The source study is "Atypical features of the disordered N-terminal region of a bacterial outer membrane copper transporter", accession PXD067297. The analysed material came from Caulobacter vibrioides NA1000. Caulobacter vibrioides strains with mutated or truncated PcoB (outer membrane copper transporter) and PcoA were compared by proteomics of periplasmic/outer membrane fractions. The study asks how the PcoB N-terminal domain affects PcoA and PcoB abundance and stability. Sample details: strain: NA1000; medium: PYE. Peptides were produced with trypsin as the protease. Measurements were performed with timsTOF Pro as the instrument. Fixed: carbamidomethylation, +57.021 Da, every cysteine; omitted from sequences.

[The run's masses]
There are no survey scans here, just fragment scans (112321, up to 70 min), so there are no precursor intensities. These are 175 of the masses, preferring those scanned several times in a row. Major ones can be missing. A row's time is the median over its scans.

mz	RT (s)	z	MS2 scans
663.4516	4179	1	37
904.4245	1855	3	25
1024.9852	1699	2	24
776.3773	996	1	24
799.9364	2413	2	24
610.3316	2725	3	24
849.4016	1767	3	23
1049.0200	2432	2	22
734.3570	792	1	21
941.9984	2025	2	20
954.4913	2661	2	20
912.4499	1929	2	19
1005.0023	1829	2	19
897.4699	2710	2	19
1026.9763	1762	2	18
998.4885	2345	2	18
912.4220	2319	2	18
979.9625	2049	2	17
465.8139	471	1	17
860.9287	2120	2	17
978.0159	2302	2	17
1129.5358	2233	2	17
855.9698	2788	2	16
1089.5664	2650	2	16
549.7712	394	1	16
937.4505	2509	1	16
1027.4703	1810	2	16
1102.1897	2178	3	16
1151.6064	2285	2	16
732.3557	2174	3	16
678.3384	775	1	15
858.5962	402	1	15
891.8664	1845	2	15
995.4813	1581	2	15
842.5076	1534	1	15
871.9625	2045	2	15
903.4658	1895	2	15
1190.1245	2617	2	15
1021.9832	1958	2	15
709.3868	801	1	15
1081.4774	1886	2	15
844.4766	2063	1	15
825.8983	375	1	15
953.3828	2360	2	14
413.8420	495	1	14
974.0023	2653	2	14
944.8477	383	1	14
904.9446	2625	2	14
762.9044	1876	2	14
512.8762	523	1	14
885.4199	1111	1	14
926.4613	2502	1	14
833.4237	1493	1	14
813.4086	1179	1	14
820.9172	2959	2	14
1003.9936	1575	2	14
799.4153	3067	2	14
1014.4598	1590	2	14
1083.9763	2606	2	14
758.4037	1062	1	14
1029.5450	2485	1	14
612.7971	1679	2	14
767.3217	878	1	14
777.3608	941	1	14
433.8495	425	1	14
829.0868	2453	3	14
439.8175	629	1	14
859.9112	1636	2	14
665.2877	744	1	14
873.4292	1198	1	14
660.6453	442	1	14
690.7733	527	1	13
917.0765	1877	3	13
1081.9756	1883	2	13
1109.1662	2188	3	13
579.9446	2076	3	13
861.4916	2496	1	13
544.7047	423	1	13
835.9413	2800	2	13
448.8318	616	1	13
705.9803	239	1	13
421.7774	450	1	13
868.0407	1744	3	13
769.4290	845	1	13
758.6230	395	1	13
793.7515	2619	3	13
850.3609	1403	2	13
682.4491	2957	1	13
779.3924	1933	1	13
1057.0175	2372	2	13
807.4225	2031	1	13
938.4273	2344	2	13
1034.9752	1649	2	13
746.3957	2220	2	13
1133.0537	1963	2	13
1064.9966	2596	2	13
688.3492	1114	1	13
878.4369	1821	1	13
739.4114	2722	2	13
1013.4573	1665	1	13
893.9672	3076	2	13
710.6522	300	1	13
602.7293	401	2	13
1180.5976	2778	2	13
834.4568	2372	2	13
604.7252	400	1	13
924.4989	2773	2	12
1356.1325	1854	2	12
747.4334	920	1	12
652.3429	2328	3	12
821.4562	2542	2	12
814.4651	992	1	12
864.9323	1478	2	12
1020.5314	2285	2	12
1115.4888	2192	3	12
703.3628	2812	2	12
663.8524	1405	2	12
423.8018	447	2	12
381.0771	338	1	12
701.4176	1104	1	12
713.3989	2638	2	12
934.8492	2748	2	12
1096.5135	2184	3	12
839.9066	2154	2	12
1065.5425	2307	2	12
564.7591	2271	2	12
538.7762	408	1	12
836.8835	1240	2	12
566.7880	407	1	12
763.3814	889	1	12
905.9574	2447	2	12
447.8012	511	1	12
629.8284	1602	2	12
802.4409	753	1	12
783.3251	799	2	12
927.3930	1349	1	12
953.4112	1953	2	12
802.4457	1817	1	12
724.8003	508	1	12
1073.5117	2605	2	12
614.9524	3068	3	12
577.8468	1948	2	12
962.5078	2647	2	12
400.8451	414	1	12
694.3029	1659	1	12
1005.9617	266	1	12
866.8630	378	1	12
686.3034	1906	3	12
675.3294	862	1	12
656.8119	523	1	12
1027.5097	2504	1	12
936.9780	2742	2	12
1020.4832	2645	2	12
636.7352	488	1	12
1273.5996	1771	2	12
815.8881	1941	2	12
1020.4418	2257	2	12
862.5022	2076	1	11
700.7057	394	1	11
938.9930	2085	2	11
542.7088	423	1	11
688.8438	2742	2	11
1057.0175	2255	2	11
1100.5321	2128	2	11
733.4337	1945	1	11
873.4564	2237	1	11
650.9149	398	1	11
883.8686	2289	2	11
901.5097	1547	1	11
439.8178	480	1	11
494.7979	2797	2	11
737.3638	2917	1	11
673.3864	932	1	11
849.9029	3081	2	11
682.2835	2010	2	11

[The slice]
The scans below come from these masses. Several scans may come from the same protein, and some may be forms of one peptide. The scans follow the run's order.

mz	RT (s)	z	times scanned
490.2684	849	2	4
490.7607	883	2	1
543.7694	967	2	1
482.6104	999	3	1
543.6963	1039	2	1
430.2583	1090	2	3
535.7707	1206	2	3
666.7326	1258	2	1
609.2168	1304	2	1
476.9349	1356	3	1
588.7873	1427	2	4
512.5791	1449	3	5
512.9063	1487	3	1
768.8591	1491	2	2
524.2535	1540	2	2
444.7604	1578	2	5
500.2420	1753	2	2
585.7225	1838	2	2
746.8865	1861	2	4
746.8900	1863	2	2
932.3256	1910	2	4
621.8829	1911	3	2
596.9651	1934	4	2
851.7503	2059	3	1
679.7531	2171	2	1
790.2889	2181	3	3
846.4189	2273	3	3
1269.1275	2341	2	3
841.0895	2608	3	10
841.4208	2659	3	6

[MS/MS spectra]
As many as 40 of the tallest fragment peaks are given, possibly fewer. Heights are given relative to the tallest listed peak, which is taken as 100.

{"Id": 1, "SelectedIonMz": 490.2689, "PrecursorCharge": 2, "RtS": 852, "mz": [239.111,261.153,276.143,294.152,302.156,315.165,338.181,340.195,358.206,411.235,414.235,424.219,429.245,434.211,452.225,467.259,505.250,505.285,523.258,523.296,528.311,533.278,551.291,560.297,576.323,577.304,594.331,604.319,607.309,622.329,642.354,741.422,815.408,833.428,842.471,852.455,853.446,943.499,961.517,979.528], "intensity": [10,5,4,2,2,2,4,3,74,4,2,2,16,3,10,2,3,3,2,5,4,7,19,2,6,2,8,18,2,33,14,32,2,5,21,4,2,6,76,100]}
Assignments:
mz,ion
979.53,precursor
358.21,y4
622.33,b6
741.42,y8
842.47,y9
551.29,b5
604.32,b6-H2O
429.25,y5
642.35,y7
239.11,b2
452.23,b4
594.33,a6
533.28,b5-H2O
261.15,y3
523.30,a5
833.43,b9
338.18,b3
528.31,y6
340.20,y4-H2O
434.21,b4-H2O
414.24,int. TVNV
315.17,int. TVN
815.41,b9-H2O
Sequence: HTVNVAPGGK
Assignment confidence: 0.99

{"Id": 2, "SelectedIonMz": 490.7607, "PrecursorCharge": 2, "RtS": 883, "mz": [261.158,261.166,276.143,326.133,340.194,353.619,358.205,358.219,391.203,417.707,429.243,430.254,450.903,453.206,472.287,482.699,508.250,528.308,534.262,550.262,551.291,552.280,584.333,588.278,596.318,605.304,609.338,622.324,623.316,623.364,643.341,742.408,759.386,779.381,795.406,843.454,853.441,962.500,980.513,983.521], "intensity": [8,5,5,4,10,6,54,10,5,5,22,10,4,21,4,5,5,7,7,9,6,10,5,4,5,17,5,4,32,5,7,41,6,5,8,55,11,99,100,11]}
Compared with scan 1, the neutral mass is about 0.98 Da heavier. The peaks in common include that scan's y3, y4, y5 and y6. Shifted by that mass: that scan's b4 to 453.21, b5 to 552.28, b6 to 623.32, y7 to 643.34, y8 to 742.41.
Assignments:
mz,ion
980.51,precursor
843.45,y9
358.21,y4
742.41,y8
623.32,b6
429.24,y5
453.21,b4
605.30,b6-H2O
552.28,b5
340.19,y4-H2O
261.16,y3
534.26,b5-H2O
643.34,y7
528.31,y6
759.39,b8-H2O
417.71,b9^2
Sequence: HTVN[Deamidated]VAPGGK
Assignment confidence: 0.99

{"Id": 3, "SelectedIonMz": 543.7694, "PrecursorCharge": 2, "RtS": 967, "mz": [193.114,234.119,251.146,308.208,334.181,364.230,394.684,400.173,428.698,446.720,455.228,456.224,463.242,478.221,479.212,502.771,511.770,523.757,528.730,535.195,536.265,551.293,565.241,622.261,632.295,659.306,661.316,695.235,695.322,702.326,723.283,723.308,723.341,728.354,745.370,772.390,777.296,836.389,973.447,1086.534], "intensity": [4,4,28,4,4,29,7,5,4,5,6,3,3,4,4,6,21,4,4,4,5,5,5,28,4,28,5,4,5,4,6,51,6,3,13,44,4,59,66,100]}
Assignments:
mz,ion
1086.53,precursor
973.45,y8
836.39,y7
723.31,y6
772.39,y7-CH4SO
364.23,b3
622.26,y5
251.15,b2
659.31,y6-CH4SO
511.77,precursor-CH4SO^2
565.24,y4
478.22,y8-H2O^2
Sequence: IHLTGNM[Oxidation]ER
Assignment confidence: 0.99

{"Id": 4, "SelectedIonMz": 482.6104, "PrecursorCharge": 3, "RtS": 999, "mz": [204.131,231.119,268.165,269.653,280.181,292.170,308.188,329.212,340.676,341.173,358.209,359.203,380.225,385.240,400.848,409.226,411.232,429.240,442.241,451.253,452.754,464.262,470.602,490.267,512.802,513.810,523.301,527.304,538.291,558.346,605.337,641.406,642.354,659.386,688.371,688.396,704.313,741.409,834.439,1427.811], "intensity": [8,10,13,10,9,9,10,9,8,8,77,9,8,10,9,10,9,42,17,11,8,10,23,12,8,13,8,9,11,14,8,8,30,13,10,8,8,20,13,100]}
Against scan 1, this peptide measures about 466.29 Da heavier. The peaks in common include scan 1's y4, y5 and y7.
Assignments:
mz,ion
358.21,y4
429.24,y5
642.35,y7
268.17,int. VAP
659.39,y13^2
490.27,y10^2
451.25,b8-NH3^2
688.37,b6-NH3
204.13,y2
Sequence: QPLKHTVNVAPGGK
Assignment confidence: 0.90

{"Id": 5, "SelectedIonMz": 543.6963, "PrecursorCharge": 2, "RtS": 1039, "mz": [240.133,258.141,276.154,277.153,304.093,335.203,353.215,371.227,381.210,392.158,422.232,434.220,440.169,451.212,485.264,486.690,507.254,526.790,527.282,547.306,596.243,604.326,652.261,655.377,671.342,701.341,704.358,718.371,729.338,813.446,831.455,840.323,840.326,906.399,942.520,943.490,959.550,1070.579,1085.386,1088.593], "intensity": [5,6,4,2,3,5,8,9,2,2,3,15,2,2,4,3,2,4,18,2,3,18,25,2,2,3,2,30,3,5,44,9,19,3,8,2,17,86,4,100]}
Assignments:
mz,ion
652.26,y6
840.32,y8
304.09,b3
392.16,y7^2
Sequence: DMGMGNMHHG
Assignment confidence: 0.55

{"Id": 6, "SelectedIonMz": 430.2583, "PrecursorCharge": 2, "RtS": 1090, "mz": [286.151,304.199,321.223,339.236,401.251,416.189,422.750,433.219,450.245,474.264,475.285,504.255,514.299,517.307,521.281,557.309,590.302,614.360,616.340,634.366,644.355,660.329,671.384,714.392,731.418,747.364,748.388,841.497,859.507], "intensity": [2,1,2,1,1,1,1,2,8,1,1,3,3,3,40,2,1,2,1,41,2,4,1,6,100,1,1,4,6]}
Assignments:
mz,ion
731.42,y6
634.37,y5
521.28,y4
450.25,y3
859.51,precursor
714.39,y6-NH3
504.26,y4-NH3
433.22,y3-NH3
286.15,y2-NH3
557.31,int. PIAFQ
339.24,b3
Sequence: KPIAFQR
Assignment confidence: 0.99

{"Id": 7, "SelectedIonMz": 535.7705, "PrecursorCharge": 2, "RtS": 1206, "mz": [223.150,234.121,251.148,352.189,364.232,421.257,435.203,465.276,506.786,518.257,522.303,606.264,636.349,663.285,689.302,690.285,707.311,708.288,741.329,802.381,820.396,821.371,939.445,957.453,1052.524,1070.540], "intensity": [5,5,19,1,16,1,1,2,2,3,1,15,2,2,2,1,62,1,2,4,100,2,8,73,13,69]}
Relative to scan 3, the neutral mass is about 16.00 Da lighter. Shared peaks include that scan's b2 and b3. Moved by the same mass: that scan's y5 to 606.26, y6 to 707.31, y7 to 820.40, y8 to 957.45.
Assignments:
mz,ion
820.40,y7
957.45,y8
1070.54,precursor
707.31,y6
251.15,b2
364.23,b3
606.26,y5
939.45,y8-H2O
802.38,y7-H2O
689.30,y6-H2O
636.35,b6
465.28,b4
435.20,y3
690.29,y6-NH3
522.30,b5
Sequence: IHLTGNMER
Assignment confidence: 0.99

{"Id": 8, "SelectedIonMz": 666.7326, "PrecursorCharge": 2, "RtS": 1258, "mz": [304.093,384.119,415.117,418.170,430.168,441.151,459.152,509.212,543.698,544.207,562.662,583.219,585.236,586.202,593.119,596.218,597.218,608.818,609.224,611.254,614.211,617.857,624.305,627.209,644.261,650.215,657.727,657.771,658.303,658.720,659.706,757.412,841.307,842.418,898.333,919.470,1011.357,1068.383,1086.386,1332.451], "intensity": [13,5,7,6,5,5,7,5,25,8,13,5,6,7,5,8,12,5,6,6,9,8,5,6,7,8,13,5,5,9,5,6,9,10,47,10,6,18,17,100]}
Assignments:
mz,ion
1332.45,precursor
898.33,y8
543.70,y10^2
1068.38,b10
1086.39,y10
304.09,b3
657.73,precursor-H2O^2
841.31,y7
596.22,y5
609.22,y11^2
1011.36,b9
441.15,y4-H2O
Sequence: DMGMGNMHHGMD
Assignment confidence: 0.99

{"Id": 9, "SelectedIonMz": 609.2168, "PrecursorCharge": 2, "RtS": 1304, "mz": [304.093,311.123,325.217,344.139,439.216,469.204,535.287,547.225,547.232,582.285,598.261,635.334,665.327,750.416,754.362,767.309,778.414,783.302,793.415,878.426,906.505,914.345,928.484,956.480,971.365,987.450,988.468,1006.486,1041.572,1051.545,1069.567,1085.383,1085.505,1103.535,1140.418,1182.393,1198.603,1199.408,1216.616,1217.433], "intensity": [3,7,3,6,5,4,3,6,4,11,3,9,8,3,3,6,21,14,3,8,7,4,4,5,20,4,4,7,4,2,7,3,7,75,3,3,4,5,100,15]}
Compared with scan 8, the neutral mass is about 115.03 Da lighter. The peaks in common include that scan's b3. Shifted by that mass: that scan's y8 to 783.30 (y7 here), y10 to 971.37 (y9 here).
Assignments:
mz,ion
971.37,y9
1217.43,precursor
783.30,y7
344.14,y3
914.35,y8
1085.38,y10-NH3
304.09,b3
Sequence: DMGMGNMHHGM
Assignment confidence: 0.80

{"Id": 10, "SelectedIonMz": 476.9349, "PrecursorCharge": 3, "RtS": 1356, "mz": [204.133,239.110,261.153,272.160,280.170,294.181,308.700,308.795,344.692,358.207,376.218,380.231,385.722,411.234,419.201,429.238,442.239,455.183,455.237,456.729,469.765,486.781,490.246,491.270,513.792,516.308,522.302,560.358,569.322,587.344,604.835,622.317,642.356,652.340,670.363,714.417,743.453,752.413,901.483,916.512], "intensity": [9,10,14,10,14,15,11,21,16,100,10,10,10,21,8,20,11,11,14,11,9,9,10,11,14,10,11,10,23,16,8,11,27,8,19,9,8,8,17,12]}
Compared with scan 4, the neutral mass is about 17.03 Da lighter. The peaks in common include that scan's y2, y4, y5 and y7.
Assignments:
mz,ion
358.21,y4
642.36,y7
569.32,b5-H2O
429.24,y5
670.36,b6-H2O
901.48,b8
344.69,b6^2
294.18,a3
261.15,y3
442.24,b8-H2O^2
204.13,y2
604.84,b12-NH3^2
Sequence: [Gln->pyro-Glu]-QPLKHTVNVAPGGK
Assignment confidence: 0.99

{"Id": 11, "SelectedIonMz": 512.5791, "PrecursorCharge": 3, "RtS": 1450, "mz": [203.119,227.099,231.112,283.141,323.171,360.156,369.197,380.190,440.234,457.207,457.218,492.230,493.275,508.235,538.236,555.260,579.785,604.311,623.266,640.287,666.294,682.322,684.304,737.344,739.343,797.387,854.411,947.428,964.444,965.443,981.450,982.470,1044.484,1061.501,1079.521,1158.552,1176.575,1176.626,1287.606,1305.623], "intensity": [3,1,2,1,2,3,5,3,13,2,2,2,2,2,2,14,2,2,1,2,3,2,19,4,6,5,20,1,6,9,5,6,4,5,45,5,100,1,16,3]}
Assignments:
mz,ion
1176.58,y11
1079.52,y10
854.41,y8
684.30,y6
1287.61,y12-H2O
555.26,y5
440.23,y4
965.44,y9-NH3
964.44,b9-NH3
982.47,y9
739.34,b7
369.20,y3
1158.55,y11-H2O
1061.50,y10-H2O
797.39,y7
666.29,y6-H2O
360.16,b3
1305.62,y12
203.12,a2
380.19,int. PPQG
579.79,y11-H2O^2
640.29,int. PQGLED
682.32,b6
493.28,int. PPQGL
538.24,y5-NH3
323.17,int. PPQ
231.11,b2
457.21,b4
283.14,int. PQG
Sequence: MVEPPQGLEDAGHR
Assignment confidence: 0.99

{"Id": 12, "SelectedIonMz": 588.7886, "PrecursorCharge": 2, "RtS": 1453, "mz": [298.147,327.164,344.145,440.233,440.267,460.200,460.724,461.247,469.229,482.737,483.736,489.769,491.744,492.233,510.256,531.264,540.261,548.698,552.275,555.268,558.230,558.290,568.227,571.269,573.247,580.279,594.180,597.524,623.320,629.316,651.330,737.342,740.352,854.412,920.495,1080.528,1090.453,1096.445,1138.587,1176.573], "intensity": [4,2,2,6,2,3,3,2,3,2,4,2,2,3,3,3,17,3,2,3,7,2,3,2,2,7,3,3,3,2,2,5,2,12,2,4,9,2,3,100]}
Relative to scan 11, this peptide measures about 359.15 Da lighter. The peaks in common include scan 11's y4, y5 and y8.
Assignments:
mz,ion
1176.57,precursor
540.26,y10^2
854.41,y8
580.28,precursor-NH3^2
440.23,y4
737.34,b7
531.26,y10-H2O^2
555.27,y5
491.74,y9^2
482.74,y9-H2O^2
Sequence: PPQGLEDAGHR
Assignment confidence: 0.99

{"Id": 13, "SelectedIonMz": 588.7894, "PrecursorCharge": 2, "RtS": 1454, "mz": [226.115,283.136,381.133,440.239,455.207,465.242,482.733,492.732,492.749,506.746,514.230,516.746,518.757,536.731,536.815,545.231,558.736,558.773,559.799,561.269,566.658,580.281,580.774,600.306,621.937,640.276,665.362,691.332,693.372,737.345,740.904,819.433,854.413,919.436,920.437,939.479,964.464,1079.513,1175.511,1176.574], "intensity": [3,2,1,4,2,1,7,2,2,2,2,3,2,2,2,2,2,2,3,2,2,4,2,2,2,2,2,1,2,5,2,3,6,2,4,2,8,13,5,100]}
The same precursor as scan 12 and at about the same time. The peaks in common include scan 12's b7, y4 and y8.
Assignments:
mz,ion
1176.57,precursor
1079.51,y10
964.46,y9-H2O
482.73,y9-H2O^2
854.41,y8
737.35,b7
440.24,y4
580.28,precursor-NH3^2
492.73,b10-H2O^2
Sequence: PPQGLEDAGHR
Assignment confidence: 0.50

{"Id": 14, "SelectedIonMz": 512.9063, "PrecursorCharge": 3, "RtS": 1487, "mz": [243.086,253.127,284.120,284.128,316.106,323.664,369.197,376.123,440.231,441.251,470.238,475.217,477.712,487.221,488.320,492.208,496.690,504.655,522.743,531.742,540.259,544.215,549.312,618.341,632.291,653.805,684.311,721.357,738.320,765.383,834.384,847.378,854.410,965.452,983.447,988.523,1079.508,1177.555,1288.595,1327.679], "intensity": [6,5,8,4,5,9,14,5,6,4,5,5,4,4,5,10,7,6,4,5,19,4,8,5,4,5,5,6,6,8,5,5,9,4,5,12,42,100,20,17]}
Against scan 11, this peptide measures about 0.98 Da heavier. Shared peaks include that scan's y3, y4, y6 and y8. Shifted by that mass: scan 11's y9 to 983.45, y11 to 1177.56.
Assignments:
mz,ion
1177.56,y11
1288.60,y12-H2O
369.20,y3
854.41,y8
440.23,y4
653.81,y12^2
684.31,y6
531.74,y10-H2O^2
983.45,y9
965.45,y9-H2O
Sequence: MVEPPQ[Deamidated]GLEDAGHR
Assignment confidence: 0.60

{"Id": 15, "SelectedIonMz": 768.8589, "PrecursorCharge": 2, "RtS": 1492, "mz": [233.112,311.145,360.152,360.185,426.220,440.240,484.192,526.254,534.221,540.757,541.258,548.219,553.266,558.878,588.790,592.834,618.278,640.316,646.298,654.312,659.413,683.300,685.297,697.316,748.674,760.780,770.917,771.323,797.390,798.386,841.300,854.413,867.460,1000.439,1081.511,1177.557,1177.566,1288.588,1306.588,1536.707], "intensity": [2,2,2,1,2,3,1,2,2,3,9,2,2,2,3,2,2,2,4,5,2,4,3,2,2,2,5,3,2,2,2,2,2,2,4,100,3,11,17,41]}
Against scan 11, the neutral mass is about 0.99 Da heavier. Recurring here: that scan's b3, y4, y7 and y8. Shifted by that mass: scan 11's b6 to 683.30, y11 to 1177.56, y12 to 1306.59.
Assignments:
mz,ion
1177.56,y11
1536.71,precursor
1306.59,y12
1288.59,y12-H2O
683.30,b6
540.76,y10^2
440.24,y4
360.15,b3
854.41,y8
526.25,int. PQ[Deamidated]GLE
797.39,y7
Sequence: MVEPPQ[Deamidated]GLEDAGHR
Assignment confidence: 0.80

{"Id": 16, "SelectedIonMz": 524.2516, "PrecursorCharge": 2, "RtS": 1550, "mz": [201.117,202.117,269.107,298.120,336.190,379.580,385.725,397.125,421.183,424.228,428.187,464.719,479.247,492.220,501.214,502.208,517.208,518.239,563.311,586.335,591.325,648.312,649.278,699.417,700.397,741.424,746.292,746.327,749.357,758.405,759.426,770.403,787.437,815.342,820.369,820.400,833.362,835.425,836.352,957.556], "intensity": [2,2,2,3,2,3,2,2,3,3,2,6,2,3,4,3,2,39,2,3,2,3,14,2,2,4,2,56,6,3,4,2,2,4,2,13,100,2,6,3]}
Assignments:
mz,ion
833.36,y7
746.33,y6
518.24,y4
649.28,y5
464.72,y8-H2O^2
815.34,y7-H2O
501.21,y4-NH3
421.18,y3
Sequence: TISPMPMDR
Assignment confidence: 0.99

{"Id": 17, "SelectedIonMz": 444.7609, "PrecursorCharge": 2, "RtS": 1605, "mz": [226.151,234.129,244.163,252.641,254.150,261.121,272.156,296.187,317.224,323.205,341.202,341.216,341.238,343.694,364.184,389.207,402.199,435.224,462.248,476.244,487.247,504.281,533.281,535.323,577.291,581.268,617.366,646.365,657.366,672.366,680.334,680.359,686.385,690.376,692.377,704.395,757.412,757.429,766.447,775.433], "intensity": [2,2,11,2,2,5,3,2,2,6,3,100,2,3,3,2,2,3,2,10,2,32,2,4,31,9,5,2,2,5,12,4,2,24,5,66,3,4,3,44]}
Assignments:
mz,ion
341.22,y3
704.40,y6
775.43,y7
504.28,y4
244.16,y2
323.21,y3-H2O
261.12,int. YP
617.37,y5
757.43,y7-H2O
272.16,b3
364.18,int. SLY
343.69,y6-H2O^2
435.22,int. ASLY
254.15,b3-H2O
252.64,y4^2
686.39,y6-H2O
487.25,y4-NH3
Sequence: LASLYPPK
Assignment confidence: 0.99

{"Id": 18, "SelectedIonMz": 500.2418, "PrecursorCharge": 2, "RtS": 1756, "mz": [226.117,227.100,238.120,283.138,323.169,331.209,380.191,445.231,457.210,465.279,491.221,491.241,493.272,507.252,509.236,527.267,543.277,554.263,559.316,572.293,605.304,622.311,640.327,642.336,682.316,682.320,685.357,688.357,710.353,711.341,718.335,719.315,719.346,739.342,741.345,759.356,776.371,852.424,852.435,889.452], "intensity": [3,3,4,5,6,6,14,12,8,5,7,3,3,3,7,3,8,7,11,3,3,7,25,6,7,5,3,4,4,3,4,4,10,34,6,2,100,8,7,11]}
Against scan 11, this peptide measures about 536.25 Da lighter. Recurring here: that scan's b4, b6 and b7. Shifted by that mass: that scan's y10 to 543.28 (y5 here), y11 to 640.33 (y6 here).
Assignments:
mz,ion
739.34,b7
640.33,y6
380.19,int. PPQG
543.28,y5
457.21,b4
852.42,b8
554.26,b5
622.31,y6-H2O
323.17,int. PPQ
682.32,b6
283.14,int. PQG
493.27,int. PPQGL
491.24,precursor-H2O^2
Sequence: MVEPPQGLE
Assignment confidence: 0.99

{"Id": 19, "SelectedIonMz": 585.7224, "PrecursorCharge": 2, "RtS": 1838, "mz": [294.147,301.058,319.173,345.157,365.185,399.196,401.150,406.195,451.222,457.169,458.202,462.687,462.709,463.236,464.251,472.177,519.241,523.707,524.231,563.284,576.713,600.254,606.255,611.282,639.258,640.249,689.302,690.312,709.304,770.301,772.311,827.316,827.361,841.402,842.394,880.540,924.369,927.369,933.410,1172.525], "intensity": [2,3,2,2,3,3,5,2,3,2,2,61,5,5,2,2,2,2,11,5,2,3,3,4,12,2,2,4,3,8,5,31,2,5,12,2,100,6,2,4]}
Assignments:
mz,ion
924.37,y8
462.69,y8^2
827.32,y7
639.26,y5
524.23,y4
770.30,y6
401.15,b4
576.71,precursor-H2O^2
Sequence: DMPGMDMSMR
Assignment confidence: 0.99

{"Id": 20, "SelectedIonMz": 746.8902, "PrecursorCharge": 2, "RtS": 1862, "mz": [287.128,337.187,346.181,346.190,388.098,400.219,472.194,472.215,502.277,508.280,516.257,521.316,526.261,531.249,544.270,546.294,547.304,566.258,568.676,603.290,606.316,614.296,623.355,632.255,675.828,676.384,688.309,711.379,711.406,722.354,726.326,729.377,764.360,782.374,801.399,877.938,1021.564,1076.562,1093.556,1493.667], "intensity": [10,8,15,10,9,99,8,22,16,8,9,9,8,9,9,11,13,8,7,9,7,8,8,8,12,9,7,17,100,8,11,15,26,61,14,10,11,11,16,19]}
Assignments:
mz,ion
711.41,y7
400.22,y4
782.37,b8
764.36,b8-H2O
472.22,b5
1093.56,b11
1021.56,y10
Sequence: AQSNAPNVPLTPGVQ
Assignment confidence: 0.60

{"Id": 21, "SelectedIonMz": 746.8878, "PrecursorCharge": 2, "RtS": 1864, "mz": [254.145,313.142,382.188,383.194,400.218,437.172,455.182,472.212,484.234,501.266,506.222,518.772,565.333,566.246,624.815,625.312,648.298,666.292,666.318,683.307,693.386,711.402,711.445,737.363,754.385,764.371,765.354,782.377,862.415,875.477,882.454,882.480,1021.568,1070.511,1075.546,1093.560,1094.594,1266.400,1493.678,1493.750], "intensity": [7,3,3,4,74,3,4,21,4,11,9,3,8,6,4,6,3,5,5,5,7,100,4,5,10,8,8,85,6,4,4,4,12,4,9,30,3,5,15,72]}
Assignments:
mz,ion
711.40,y7
782.38,b8
400.22,y4
1093.56,b11
472.21,b5
1021.57,y10
501.27,y5
754.39,a8
1075.55,b11-H2O
765.35,b8-NH3
565.33,int. PLTPGV
764.37,b8-H2O
693.39,y7-H2O
683.31,b7
383.19,y4-NH3
484.23,y5-NH3
Sequence: AQSNAPNVPLTPGVQ
Assignment confidence: 0.90

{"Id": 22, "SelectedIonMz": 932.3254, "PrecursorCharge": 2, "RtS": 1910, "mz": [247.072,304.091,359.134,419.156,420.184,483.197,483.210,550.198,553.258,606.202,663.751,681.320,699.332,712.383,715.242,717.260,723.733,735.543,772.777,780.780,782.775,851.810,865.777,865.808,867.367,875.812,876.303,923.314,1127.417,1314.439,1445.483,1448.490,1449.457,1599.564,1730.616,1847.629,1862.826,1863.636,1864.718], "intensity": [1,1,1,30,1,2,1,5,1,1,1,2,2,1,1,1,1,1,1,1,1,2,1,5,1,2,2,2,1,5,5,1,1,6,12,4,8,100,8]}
Compared with scan 8, this peptide measures about 531.19 Da heavier. The peaks in common include that scan's b3. Moved by the same mass: that scan's b10 to 1599.56 (b15 here), y5 to 1127.42 (y10 here).
Assignments:
mz,ion
1863.64,precursor
419.16,y4
1730.62,b16
1599.56,b15
1445.48,b13
865.81,b16^2
550.20,y5
1314.44,b12
923.31,precursor-H2O^2
780.78,y14^2
606.20,b6
247.07,b2
1127.42,y10
304.09,b3
Sequence: DMGMGNMHHGMDMPGMD
Assignment confidence: 0.99

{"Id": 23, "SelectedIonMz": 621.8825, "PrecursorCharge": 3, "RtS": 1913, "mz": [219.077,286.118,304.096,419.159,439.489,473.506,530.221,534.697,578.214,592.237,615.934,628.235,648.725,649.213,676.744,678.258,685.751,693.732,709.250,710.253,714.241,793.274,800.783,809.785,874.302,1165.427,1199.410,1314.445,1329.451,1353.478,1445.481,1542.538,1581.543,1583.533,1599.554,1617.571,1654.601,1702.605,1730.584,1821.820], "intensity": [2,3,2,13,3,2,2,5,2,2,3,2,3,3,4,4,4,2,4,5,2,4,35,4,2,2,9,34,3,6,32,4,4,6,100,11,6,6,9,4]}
The same neutral mass as scan 22, at another charge and at about the same time. The peaks in common include that scan's b3, b12, b13, b15, b16 and y4.
Assignments:
mz,ion
1599.55,b15
800.78,y15-NH3^2
1314.45,b12
1445.48,b13
419.16,y4
1617.57,y15
1199.41,b11
1730.58,b16
1702.61,a16
534.70,b10^2
1581.54,b15-H2O
1542.54,b14
648.73,b12-H2O^2
649.21,b12-NH3^2
304.10,b3
714.24,b13-H2O^2
219.08,a2
874.30,b8
Sequence: DMGMGNMHHGMDMPGMD
Assignment confidence: 0.99

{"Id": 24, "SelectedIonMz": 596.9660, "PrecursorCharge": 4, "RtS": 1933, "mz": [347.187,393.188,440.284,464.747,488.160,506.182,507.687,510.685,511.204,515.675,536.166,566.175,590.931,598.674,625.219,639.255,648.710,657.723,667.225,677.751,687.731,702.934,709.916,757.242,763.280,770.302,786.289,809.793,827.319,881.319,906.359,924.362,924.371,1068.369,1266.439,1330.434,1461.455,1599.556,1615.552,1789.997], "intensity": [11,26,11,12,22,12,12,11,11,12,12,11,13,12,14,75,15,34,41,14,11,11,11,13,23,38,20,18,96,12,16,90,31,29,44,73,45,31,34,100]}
Against scan 19, the neutral mass is about 1214.40 Da heavier. The peaks in common include scan 19's y5, y6, y7 and y8. Moved by the same mass: that scan's b4 to 1615.55 (b15 here).
Assignments:
mz,ion
827.32,y7
639.26,y5
1461.46,b13
770.30,y6
657.72,b12^2
1615.55,b15
924.37,y8
1068.37,b10
393.19,y3
906.36,y8-H2O
648.71,b12-H2O^2
506.18,b9^2
881.32,y15-H2O^2
Sequence: DMGMGNMHHGMDM[Oxidation]PGMDMSMR
Assignment confidence: 0.65
Competing matches: DMGMGNMHHGM[Oxidation]DMPGMDMSMR [0.10]

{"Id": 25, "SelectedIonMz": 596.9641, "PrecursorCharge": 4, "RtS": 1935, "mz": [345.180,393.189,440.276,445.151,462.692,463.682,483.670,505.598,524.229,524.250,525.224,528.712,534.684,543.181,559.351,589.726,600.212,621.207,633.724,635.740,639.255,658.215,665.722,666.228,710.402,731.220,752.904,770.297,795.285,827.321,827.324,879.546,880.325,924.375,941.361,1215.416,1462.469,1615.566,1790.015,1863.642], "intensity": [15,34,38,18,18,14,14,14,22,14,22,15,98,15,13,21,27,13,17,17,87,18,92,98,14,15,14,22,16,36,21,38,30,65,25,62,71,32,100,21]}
Assignments:
mz,ion
666.23,b12^2 isotope
534.68,b10^2
665.72,b12^2
639.26,y5
924.38,y8
1215.42,b11
827.32,y7
393.19,y3
1615.57,b15
770.30,y6
524.23,y4
462.69,y8^2
621.21,b17^3
Sequence: DMGMGNMHHGM[Oxidation]DMPGMDMSMR
Assignment confidence: 0.30
Competing matches: DMGMGNMHHGMDM[Oxidation]PGMDMSMR [0.15]; DMGM[Oxidation]GNMHHGMDMPGMDMSMR [0.15]; DMGMGNM[Oxidation]HHGMDMPGMDMSMR [0.15]

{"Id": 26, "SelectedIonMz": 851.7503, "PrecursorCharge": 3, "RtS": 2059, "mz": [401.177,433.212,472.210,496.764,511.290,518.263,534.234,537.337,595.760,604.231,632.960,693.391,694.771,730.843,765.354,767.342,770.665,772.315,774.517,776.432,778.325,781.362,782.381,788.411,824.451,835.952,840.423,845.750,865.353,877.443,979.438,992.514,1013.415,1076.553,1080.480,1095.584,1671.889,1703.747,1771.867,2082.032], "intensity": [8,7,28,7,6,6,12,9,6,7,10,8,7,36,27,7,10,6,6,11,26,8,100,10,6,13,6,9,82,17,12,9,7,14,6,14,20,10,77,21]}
Against scan 21, the neutral mass is about 1060.47 Da heavier. Shared peaks include scan 21's b5 and b8. Shifted by that mass: that scan's y7 to 1771.87 (y16 here), y10 to 2082.03 (y19 here).
Assignments:
mz,ion
782.38,b8
865.35,y7
1771.87,y16
730.84,y13^2
472.21,b5
765.35,b8-NH3
778.33,y6
2082.03,y19
1671.89,b17-NH3
877.44,y16-H2O^2
1076.55,b11-NH3
534.23,y4
845.75,precursor-H2O^3
992.51,b10
781.36,y14^2
401.18,b4
595.76,y10-NH3^2
Sequence: AQSNAPNVPLTPGVQTISPM[Oxidation]PM[Oxidation]DR
Assignment confidence: 0.90

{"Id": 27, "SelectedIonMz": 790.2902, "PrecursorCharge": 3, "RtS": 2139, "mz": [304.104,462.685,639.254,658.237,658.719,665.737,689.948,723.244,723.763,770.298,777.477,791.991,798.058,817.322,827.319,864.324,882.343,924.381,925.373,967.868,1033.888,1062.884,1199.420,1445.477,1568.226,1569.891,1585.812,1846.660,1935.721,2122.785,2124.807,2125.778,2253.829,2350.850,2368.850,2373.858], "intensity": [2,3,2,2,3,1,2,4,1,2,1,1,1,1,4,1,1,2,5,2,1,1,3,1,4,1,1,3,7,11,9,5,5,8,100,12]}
Against scan 23, the neutral mass is about 505.22 Da heavier. The peaks in common include that scan's b11 and b13. Shifted by that mass: scan 23's y4 to 924.38 (y8 here), y15 to 2122.79 (y19 here).
Assignments:
mz,ion
2368.85,precursor
2122.79,y19
2253.83,y20
723.24,b13^2
827.32,y7
1199.42,b11
462.69,y8^2
639.25,y5
924.38,y8
967.87,y17^2
770.30,y6
1445.48,b13
882.34,y15^2
Sequence: DMGMGNMHHGMDMPGMDMSMR
Assignment confidence: 0.90

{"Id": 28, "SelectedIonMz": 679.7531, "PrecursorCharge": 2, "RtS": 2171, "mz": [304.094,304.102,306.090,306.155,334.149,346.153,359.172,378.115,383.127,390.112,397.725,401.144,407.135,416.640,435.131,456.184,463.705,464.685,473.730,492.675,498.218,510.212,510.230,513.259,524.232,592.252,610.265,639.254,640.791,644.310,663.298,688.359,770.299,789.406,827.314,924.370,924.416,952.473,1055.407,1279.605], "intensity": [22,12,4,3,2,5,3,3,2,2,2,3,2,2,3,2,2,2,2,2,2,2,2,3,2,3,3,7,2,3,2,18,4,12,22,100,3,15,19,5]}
Against scan 19, this peptide measures about 188.06 Da heavier. Shared peaks include that scan's y4, y5, y6, y7 and y8.
Assignments:
mz,ion
924.37,y8
827.31,y7
304.09,b3
1055.41,y9
639.25,y5
770.30,y6
306.16,y2
435.13,b4
378.12,int. MDM
401.14,int. DMPG
524.23,y4
Sequence: GMDMPGMDMSMR
Assignment confidence: 0.99

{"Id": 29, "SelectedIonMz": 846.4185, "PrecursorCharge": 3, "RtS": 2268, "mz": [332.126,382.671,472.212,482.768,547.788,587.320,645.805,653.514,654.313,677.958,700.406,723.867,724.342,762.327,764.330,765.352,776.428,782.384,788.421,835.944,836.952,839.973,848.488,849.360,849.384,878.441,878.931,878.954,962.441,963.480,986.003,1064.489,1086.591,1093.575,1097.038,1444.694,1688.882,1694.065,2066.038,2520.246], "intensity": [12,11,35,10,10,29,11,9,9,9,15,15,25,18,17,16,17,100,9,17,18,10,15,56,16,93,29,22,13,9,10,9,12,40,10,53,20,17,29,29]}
Relative to scan 26, the neutral mass is about 16.00 Da lighter. Shared peaks include that scan's b5 and b8. Moved by the same mass: scan 26's y6 to 762.33, y7 to 849.36, y19 to 2066.04.
Assignments:
mz,ion
782.38,b8
878.44,y16^2
849.36,y7
1444.69,y13
1093.58,b11
472.21,b5
2066.04,y19
1688.88,b17
762.33,y6
765.35,b8-NH3
962.44,y8
332.13,int. SPM[Oxidation]
645.81,y11^2
Sequence: AQSNAPNVPLTPGVQTISPM[Oxidation]PMDR
Assignment confidence: 0.50
Competing matches: AQSNAPNVPLTPGVQTISPMPM[Oxidation]DR [0.40]

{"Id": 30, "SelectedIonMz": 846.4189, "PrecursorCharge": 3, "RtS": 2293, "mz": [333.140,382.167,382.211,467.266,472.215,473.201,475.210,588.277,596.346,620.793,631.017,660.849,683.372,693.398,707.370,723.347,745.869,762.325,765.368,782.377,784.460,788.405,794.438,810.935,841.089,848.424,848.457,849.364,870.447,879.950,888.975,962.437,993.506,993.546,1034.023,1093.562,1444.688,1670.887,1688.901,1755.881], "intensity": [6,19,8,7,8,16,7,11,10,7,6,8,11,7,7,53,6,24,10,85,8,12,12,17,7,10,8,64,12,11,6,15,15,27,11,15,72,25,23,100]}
Assignments:
mz,ion
1755.88,y16
782.38,b8
1444.69,y13
849.36,y7
1670.89,b17-H2O
762.33,y6
1688.90,b17
1093.56,b11
962.44,y8
472.22,b5
333.14,y5^2
Sequence: AQSNAPNVPLTPGVQTISPM[Oxidation]PMDR
Assignment confidence: 0.50
Competing matches: AQSNAPNVPLTPGVQTISPMPM[Oxidation]DR [0.40]

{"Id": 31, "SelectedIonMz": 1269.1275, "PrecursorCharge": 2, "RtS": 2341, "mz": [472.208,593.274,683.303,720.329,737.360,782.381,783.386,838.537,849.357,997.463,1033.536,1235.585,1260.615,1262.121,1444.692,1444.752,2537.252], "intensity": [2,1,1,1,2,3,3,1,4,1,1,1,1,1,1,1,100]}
Assignments:
mz,ion
2537.25,precursor
849.36,y7
782.38,b8
472.21,b5
683.30,b7
1260.62,precursor-NH3^2
1444.69,y13
1033.54,y19^2
Sequence: AQSNAPNVPLTPGVQTISPM[Oxidation]PMDR
Assignment confidence: 0.30
Competing matches: AQSNAPNVPLTPGVQTISPMPM[Oxidation]DR [0.25]

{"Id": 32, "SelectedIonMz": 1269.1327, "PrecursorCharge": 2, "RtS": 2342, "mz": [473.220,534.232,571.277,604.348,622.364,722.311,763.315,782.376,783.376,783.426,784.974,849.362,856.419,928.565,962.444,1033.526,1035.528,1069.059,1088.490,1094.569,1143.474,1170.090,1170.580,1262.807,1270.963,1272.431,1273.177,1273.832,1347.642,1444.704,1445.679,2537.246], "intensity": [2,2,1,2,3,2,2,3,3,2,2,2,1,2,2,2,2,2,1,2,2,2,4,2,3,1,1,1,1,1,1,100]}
Against scan 26, this peptide measures about 15.98 Da lighter. Recurring here: that scan's b8 and y4. Moved by the same mass: scan 26's y7 to 849.36.
Assignments:
mz,ion
2537.25,precursor
782.38,b8
1069.06,y20^2
534.23,y4
962.44,y8
849.36,y7
1033.53,y19^2
1347.64,y12
1444.70,y13
Sequence: AQSNAPNVPLTPGVQTISPMPM[Oxidation]DR
Assignment confidence: 0.80
Competing matches: AQSNAPNVPLTPGVQTISPM[Oxidation]PMDR [0.10]

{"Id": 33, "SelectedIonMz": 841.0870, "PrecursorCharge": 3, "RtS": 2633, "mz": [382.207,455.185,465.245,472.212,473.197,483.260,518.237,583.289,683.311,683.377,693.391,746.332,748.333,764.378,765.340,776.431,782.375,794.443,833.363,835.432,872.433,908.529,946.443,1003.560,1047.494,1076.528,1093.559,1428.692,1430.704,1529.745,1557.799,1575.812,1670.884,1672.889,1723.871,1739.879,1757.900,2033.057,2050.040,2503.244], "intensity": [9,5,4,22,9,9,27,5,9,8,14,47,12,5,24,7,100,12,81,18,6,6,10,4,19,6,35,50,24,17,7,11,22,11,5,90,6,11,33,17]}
Relative to scan 26, this peptide measures about 31.99 Da lighter. Shared peaks include that scan's b5 and b8. Moved by the same mass: scan 26's y6 to 746.33, y7 to 833.36, y16 to 1739.88, y19 to 2050.04.
Assignments:
mz,ion
782.38,b8
1739.88,y16
833.36,y7
1428.69,y13
746.33,y6
1093.56,b11
2050.04,y19
518.24,y4
765.34,b8-NH3
472.21,b5
1670.88,b17-H2O
1047.49,y9
1529.75,y14
1575.81,b16
946.44,y8
382.21,int. APNV
683.31,b7
1557.80,b16-H2O
1076.53,b11-NH3
1757.90,b18-H2O
455.19,b5-NH3
Sequence: AQSNAPNVPLTPGVQTISPMPMDR
Assignment confidence: 0.90

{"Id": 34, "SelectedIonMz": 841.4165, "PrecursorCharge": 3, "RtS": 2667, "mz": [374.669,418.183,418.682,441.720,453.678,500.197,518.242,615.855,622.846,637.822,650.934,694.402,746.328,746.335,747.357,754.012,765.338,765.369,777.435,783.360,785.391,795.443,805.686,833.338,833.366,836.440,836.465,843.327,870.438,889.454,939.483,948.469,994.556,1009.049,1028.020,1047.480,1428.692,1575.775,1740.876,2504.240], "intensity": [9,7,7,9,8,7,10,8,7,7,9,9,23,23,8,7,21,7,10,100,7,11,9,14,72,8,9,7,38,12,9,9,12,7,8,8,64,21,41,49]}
Assignments:
mz,ion
783.36,b8
833.37,y7
1428.69,y13
870.44,y16^2
746.34,y6
765.34,b8-H2O
518.24,y4
1047.48,y9
637.82,y11^2
765.37,y14^2
Sequence: AQ[Deamidated]SNAPNVPLTPGVQTISPMPMDR
Assignment confidence: 0.35
Competing matches: AQSN[Deamidated]APNVPLTPGVQTISPMPMDR [0.30]; AQSNAPN[Deamidated]VPLTPGVQTISPMPMDR [0.25]

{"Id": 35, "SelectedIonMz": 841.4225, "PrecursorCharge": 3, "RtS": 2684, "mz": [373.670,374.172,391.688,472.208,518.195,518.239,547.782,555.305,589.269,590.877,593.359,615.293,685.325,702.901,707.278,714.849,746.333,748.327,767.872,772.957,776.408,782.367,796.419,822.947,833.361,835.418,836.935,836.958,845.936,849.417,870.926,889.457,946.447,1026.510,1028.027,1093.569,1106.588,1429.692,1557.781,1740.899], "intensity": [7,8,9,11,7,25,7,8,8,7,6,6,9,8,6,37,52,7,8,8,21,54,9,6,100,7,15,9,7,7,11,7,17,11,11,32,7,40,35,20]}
Assignments:
mz,ion
833.36,y7
782.37,b8
746.33,y6
714.85,y13^2
1557.78,b16-H2O
1093.57,b11
518.24,y4
946.45,y8
472.21,b5
374.17,y6^2 isotope
835.42,precursor-NH3^3
373.67,y6^2
Sequence: AQSNAPNVPLTPGVQTISPMPMDR with an M+1 precursor
Assignment confidence: 0.90

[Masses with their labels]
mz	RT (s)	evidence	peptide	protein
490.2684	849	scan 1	HTVNVAPGGK	Multicopper oxidase PcoA (A0A0H3C598)
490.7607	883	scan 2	HTVN[Deamidated]VAPGGK	Multicopper oxidase PcoA (A0A0H3C598)
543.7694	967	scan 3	IHLTGNM[Oxidation]ER	Multicopper oxidase PcoA (A0A0H3C598)
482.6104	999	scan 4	QPLKHTVNVAPGGK	Multicopper oxidase PcoA (A0A0H3C598)
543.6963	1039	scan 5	DMGMGNMHHG (uncertain)	Multicopper oxidase PcoA (A0A0H3C598), if the peptide is right
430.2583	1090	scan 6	KPIAFQR	Multicopper oxidase PcoA (A0A0H3C598)
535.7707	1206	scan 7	IHLTGNMER	Multicopper oxidase PcoA (A0A0H3C598)
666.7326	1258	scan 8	DMGMGNMHHGMD	Multicopper oxidase PcoA (A0A0H3C598)
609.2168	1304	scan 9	DMGMGNMHHGM (uncertain)	Multicopper oxidase PcoA (A0A0H3C598), if the peptide is right
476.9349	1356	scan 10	[Gln->pyro-Glu]-QPLKHTVNVAPGGK	Multicopper oxidase PcoA (A0A0H3C598)
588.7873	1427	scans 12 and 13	PPQGLEDAGHR	Multicopper oxidase PcoA (A0A0H3C598)
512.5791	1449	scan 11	MVEPPQGLEDAGHR	Multicopper oxidase PcoA (A0A0H3C598)
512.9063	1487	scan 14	MVEPPQ[Deamidated]GLEDAGHR (uncertain)	Multicopper oxidase PcoA (A0A0H3C598), if the peptide is right
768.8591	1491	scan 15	MVEPPQ[Deamidated]GLEDAGHR (uncertain)	Multicopper oxidase PcoA (A0A0H3C598), if the peptide is right
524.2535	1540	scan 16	TISPMPMDR	Multicopper oxidase PcoA (A0A0H3C598)
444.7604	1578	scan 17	LASLYPPK	Multicopper oxidase PcoA (A0A0H3C598)
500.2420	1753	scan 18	MVEPPQGLE	Multicopper oxidase PcoA (A0A0H3C598)
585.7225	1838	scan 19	DMPGMDMSMR	Multicopper oxidase PcoA (A0A0H3C598)
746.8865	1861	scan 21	AQSNAPNVPLTPGVQ	Multicopper oxidase PcoA (A0A0H3C598)
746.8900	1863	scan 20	AQSNAPNVPLTPGVQ (uncertain)	Multicopper oxidase PcoA (A0A0H3C598), if the peptide is right
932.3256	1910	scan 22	DMGMGNMHHGMDMPGMD	Multicopper oxidase PcoA (A0A0H3C598)
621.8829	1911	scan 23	DMGMGNMHHGMDMPGMD	Multicopper oxidase PcoA (A0A0H3C598)
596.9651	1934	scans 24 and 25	DMGMGNMHHGMDM[Oxidation]PGMDMSMR (uncertain)	Multicopper oxidase PcoA (A0A0H3C598), if the peptide is right
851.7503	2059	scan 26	AQSNAPNVPLTPGVQTISPM[Oxidation]PM[Oxidation]DR	Multicopper oxidase PcoA (A0A0H3C598)
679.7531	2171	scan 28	GMDMPGMDMSMR	Multicopper oxidase PcoA (A0A0H3C598)
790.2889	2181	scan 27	DMGMGNMHHGMDMPGMDMSMR	Multicopper oxidase PcoA (A0A0H3C598)
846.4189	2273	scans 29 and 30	AQSNAPNVPLTPGVQTISPM[Oxidation]PMDR (site uncertain)	Multicopper oxidase PcoA (A0A0H3C598)
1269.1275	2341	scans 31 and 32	AQSNAPNVPLTPGVQTISPMPM[Oxidation]DR (site uncertain)	Multicopper oxidase PcoA (A0A0H3C598)
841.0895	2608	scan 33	AQSNAPNVPLTPGVQTISPMPMDR	Multicopper oxidase PcoA (A0A0H3C598)
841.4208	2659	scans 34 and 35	AQSNAPNVPLTPGVQTISPMPMDR with an M+1 precursor	Multicopper oxidase PcoA (A0A0H3C598)

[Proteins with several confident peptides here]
- Scans 1, 2, 3, 4, 6, 7, 8, 10, 11, 12, 16, 17, 18, 19, 21, 22, 23, 26, 27, 28, 29, 30, 32, 33, 34 and 35: 16 peptides of Multicopper oxidase PcoA (CCNA_01015, A0A0H3C598). These scans cover residues 361-419, 426-433, 444-452, 467-473 and 507-520 of its 561 residues. Scans 5, 9, 13, 14, 15, 20, 24, 25 and 31 may belong here too.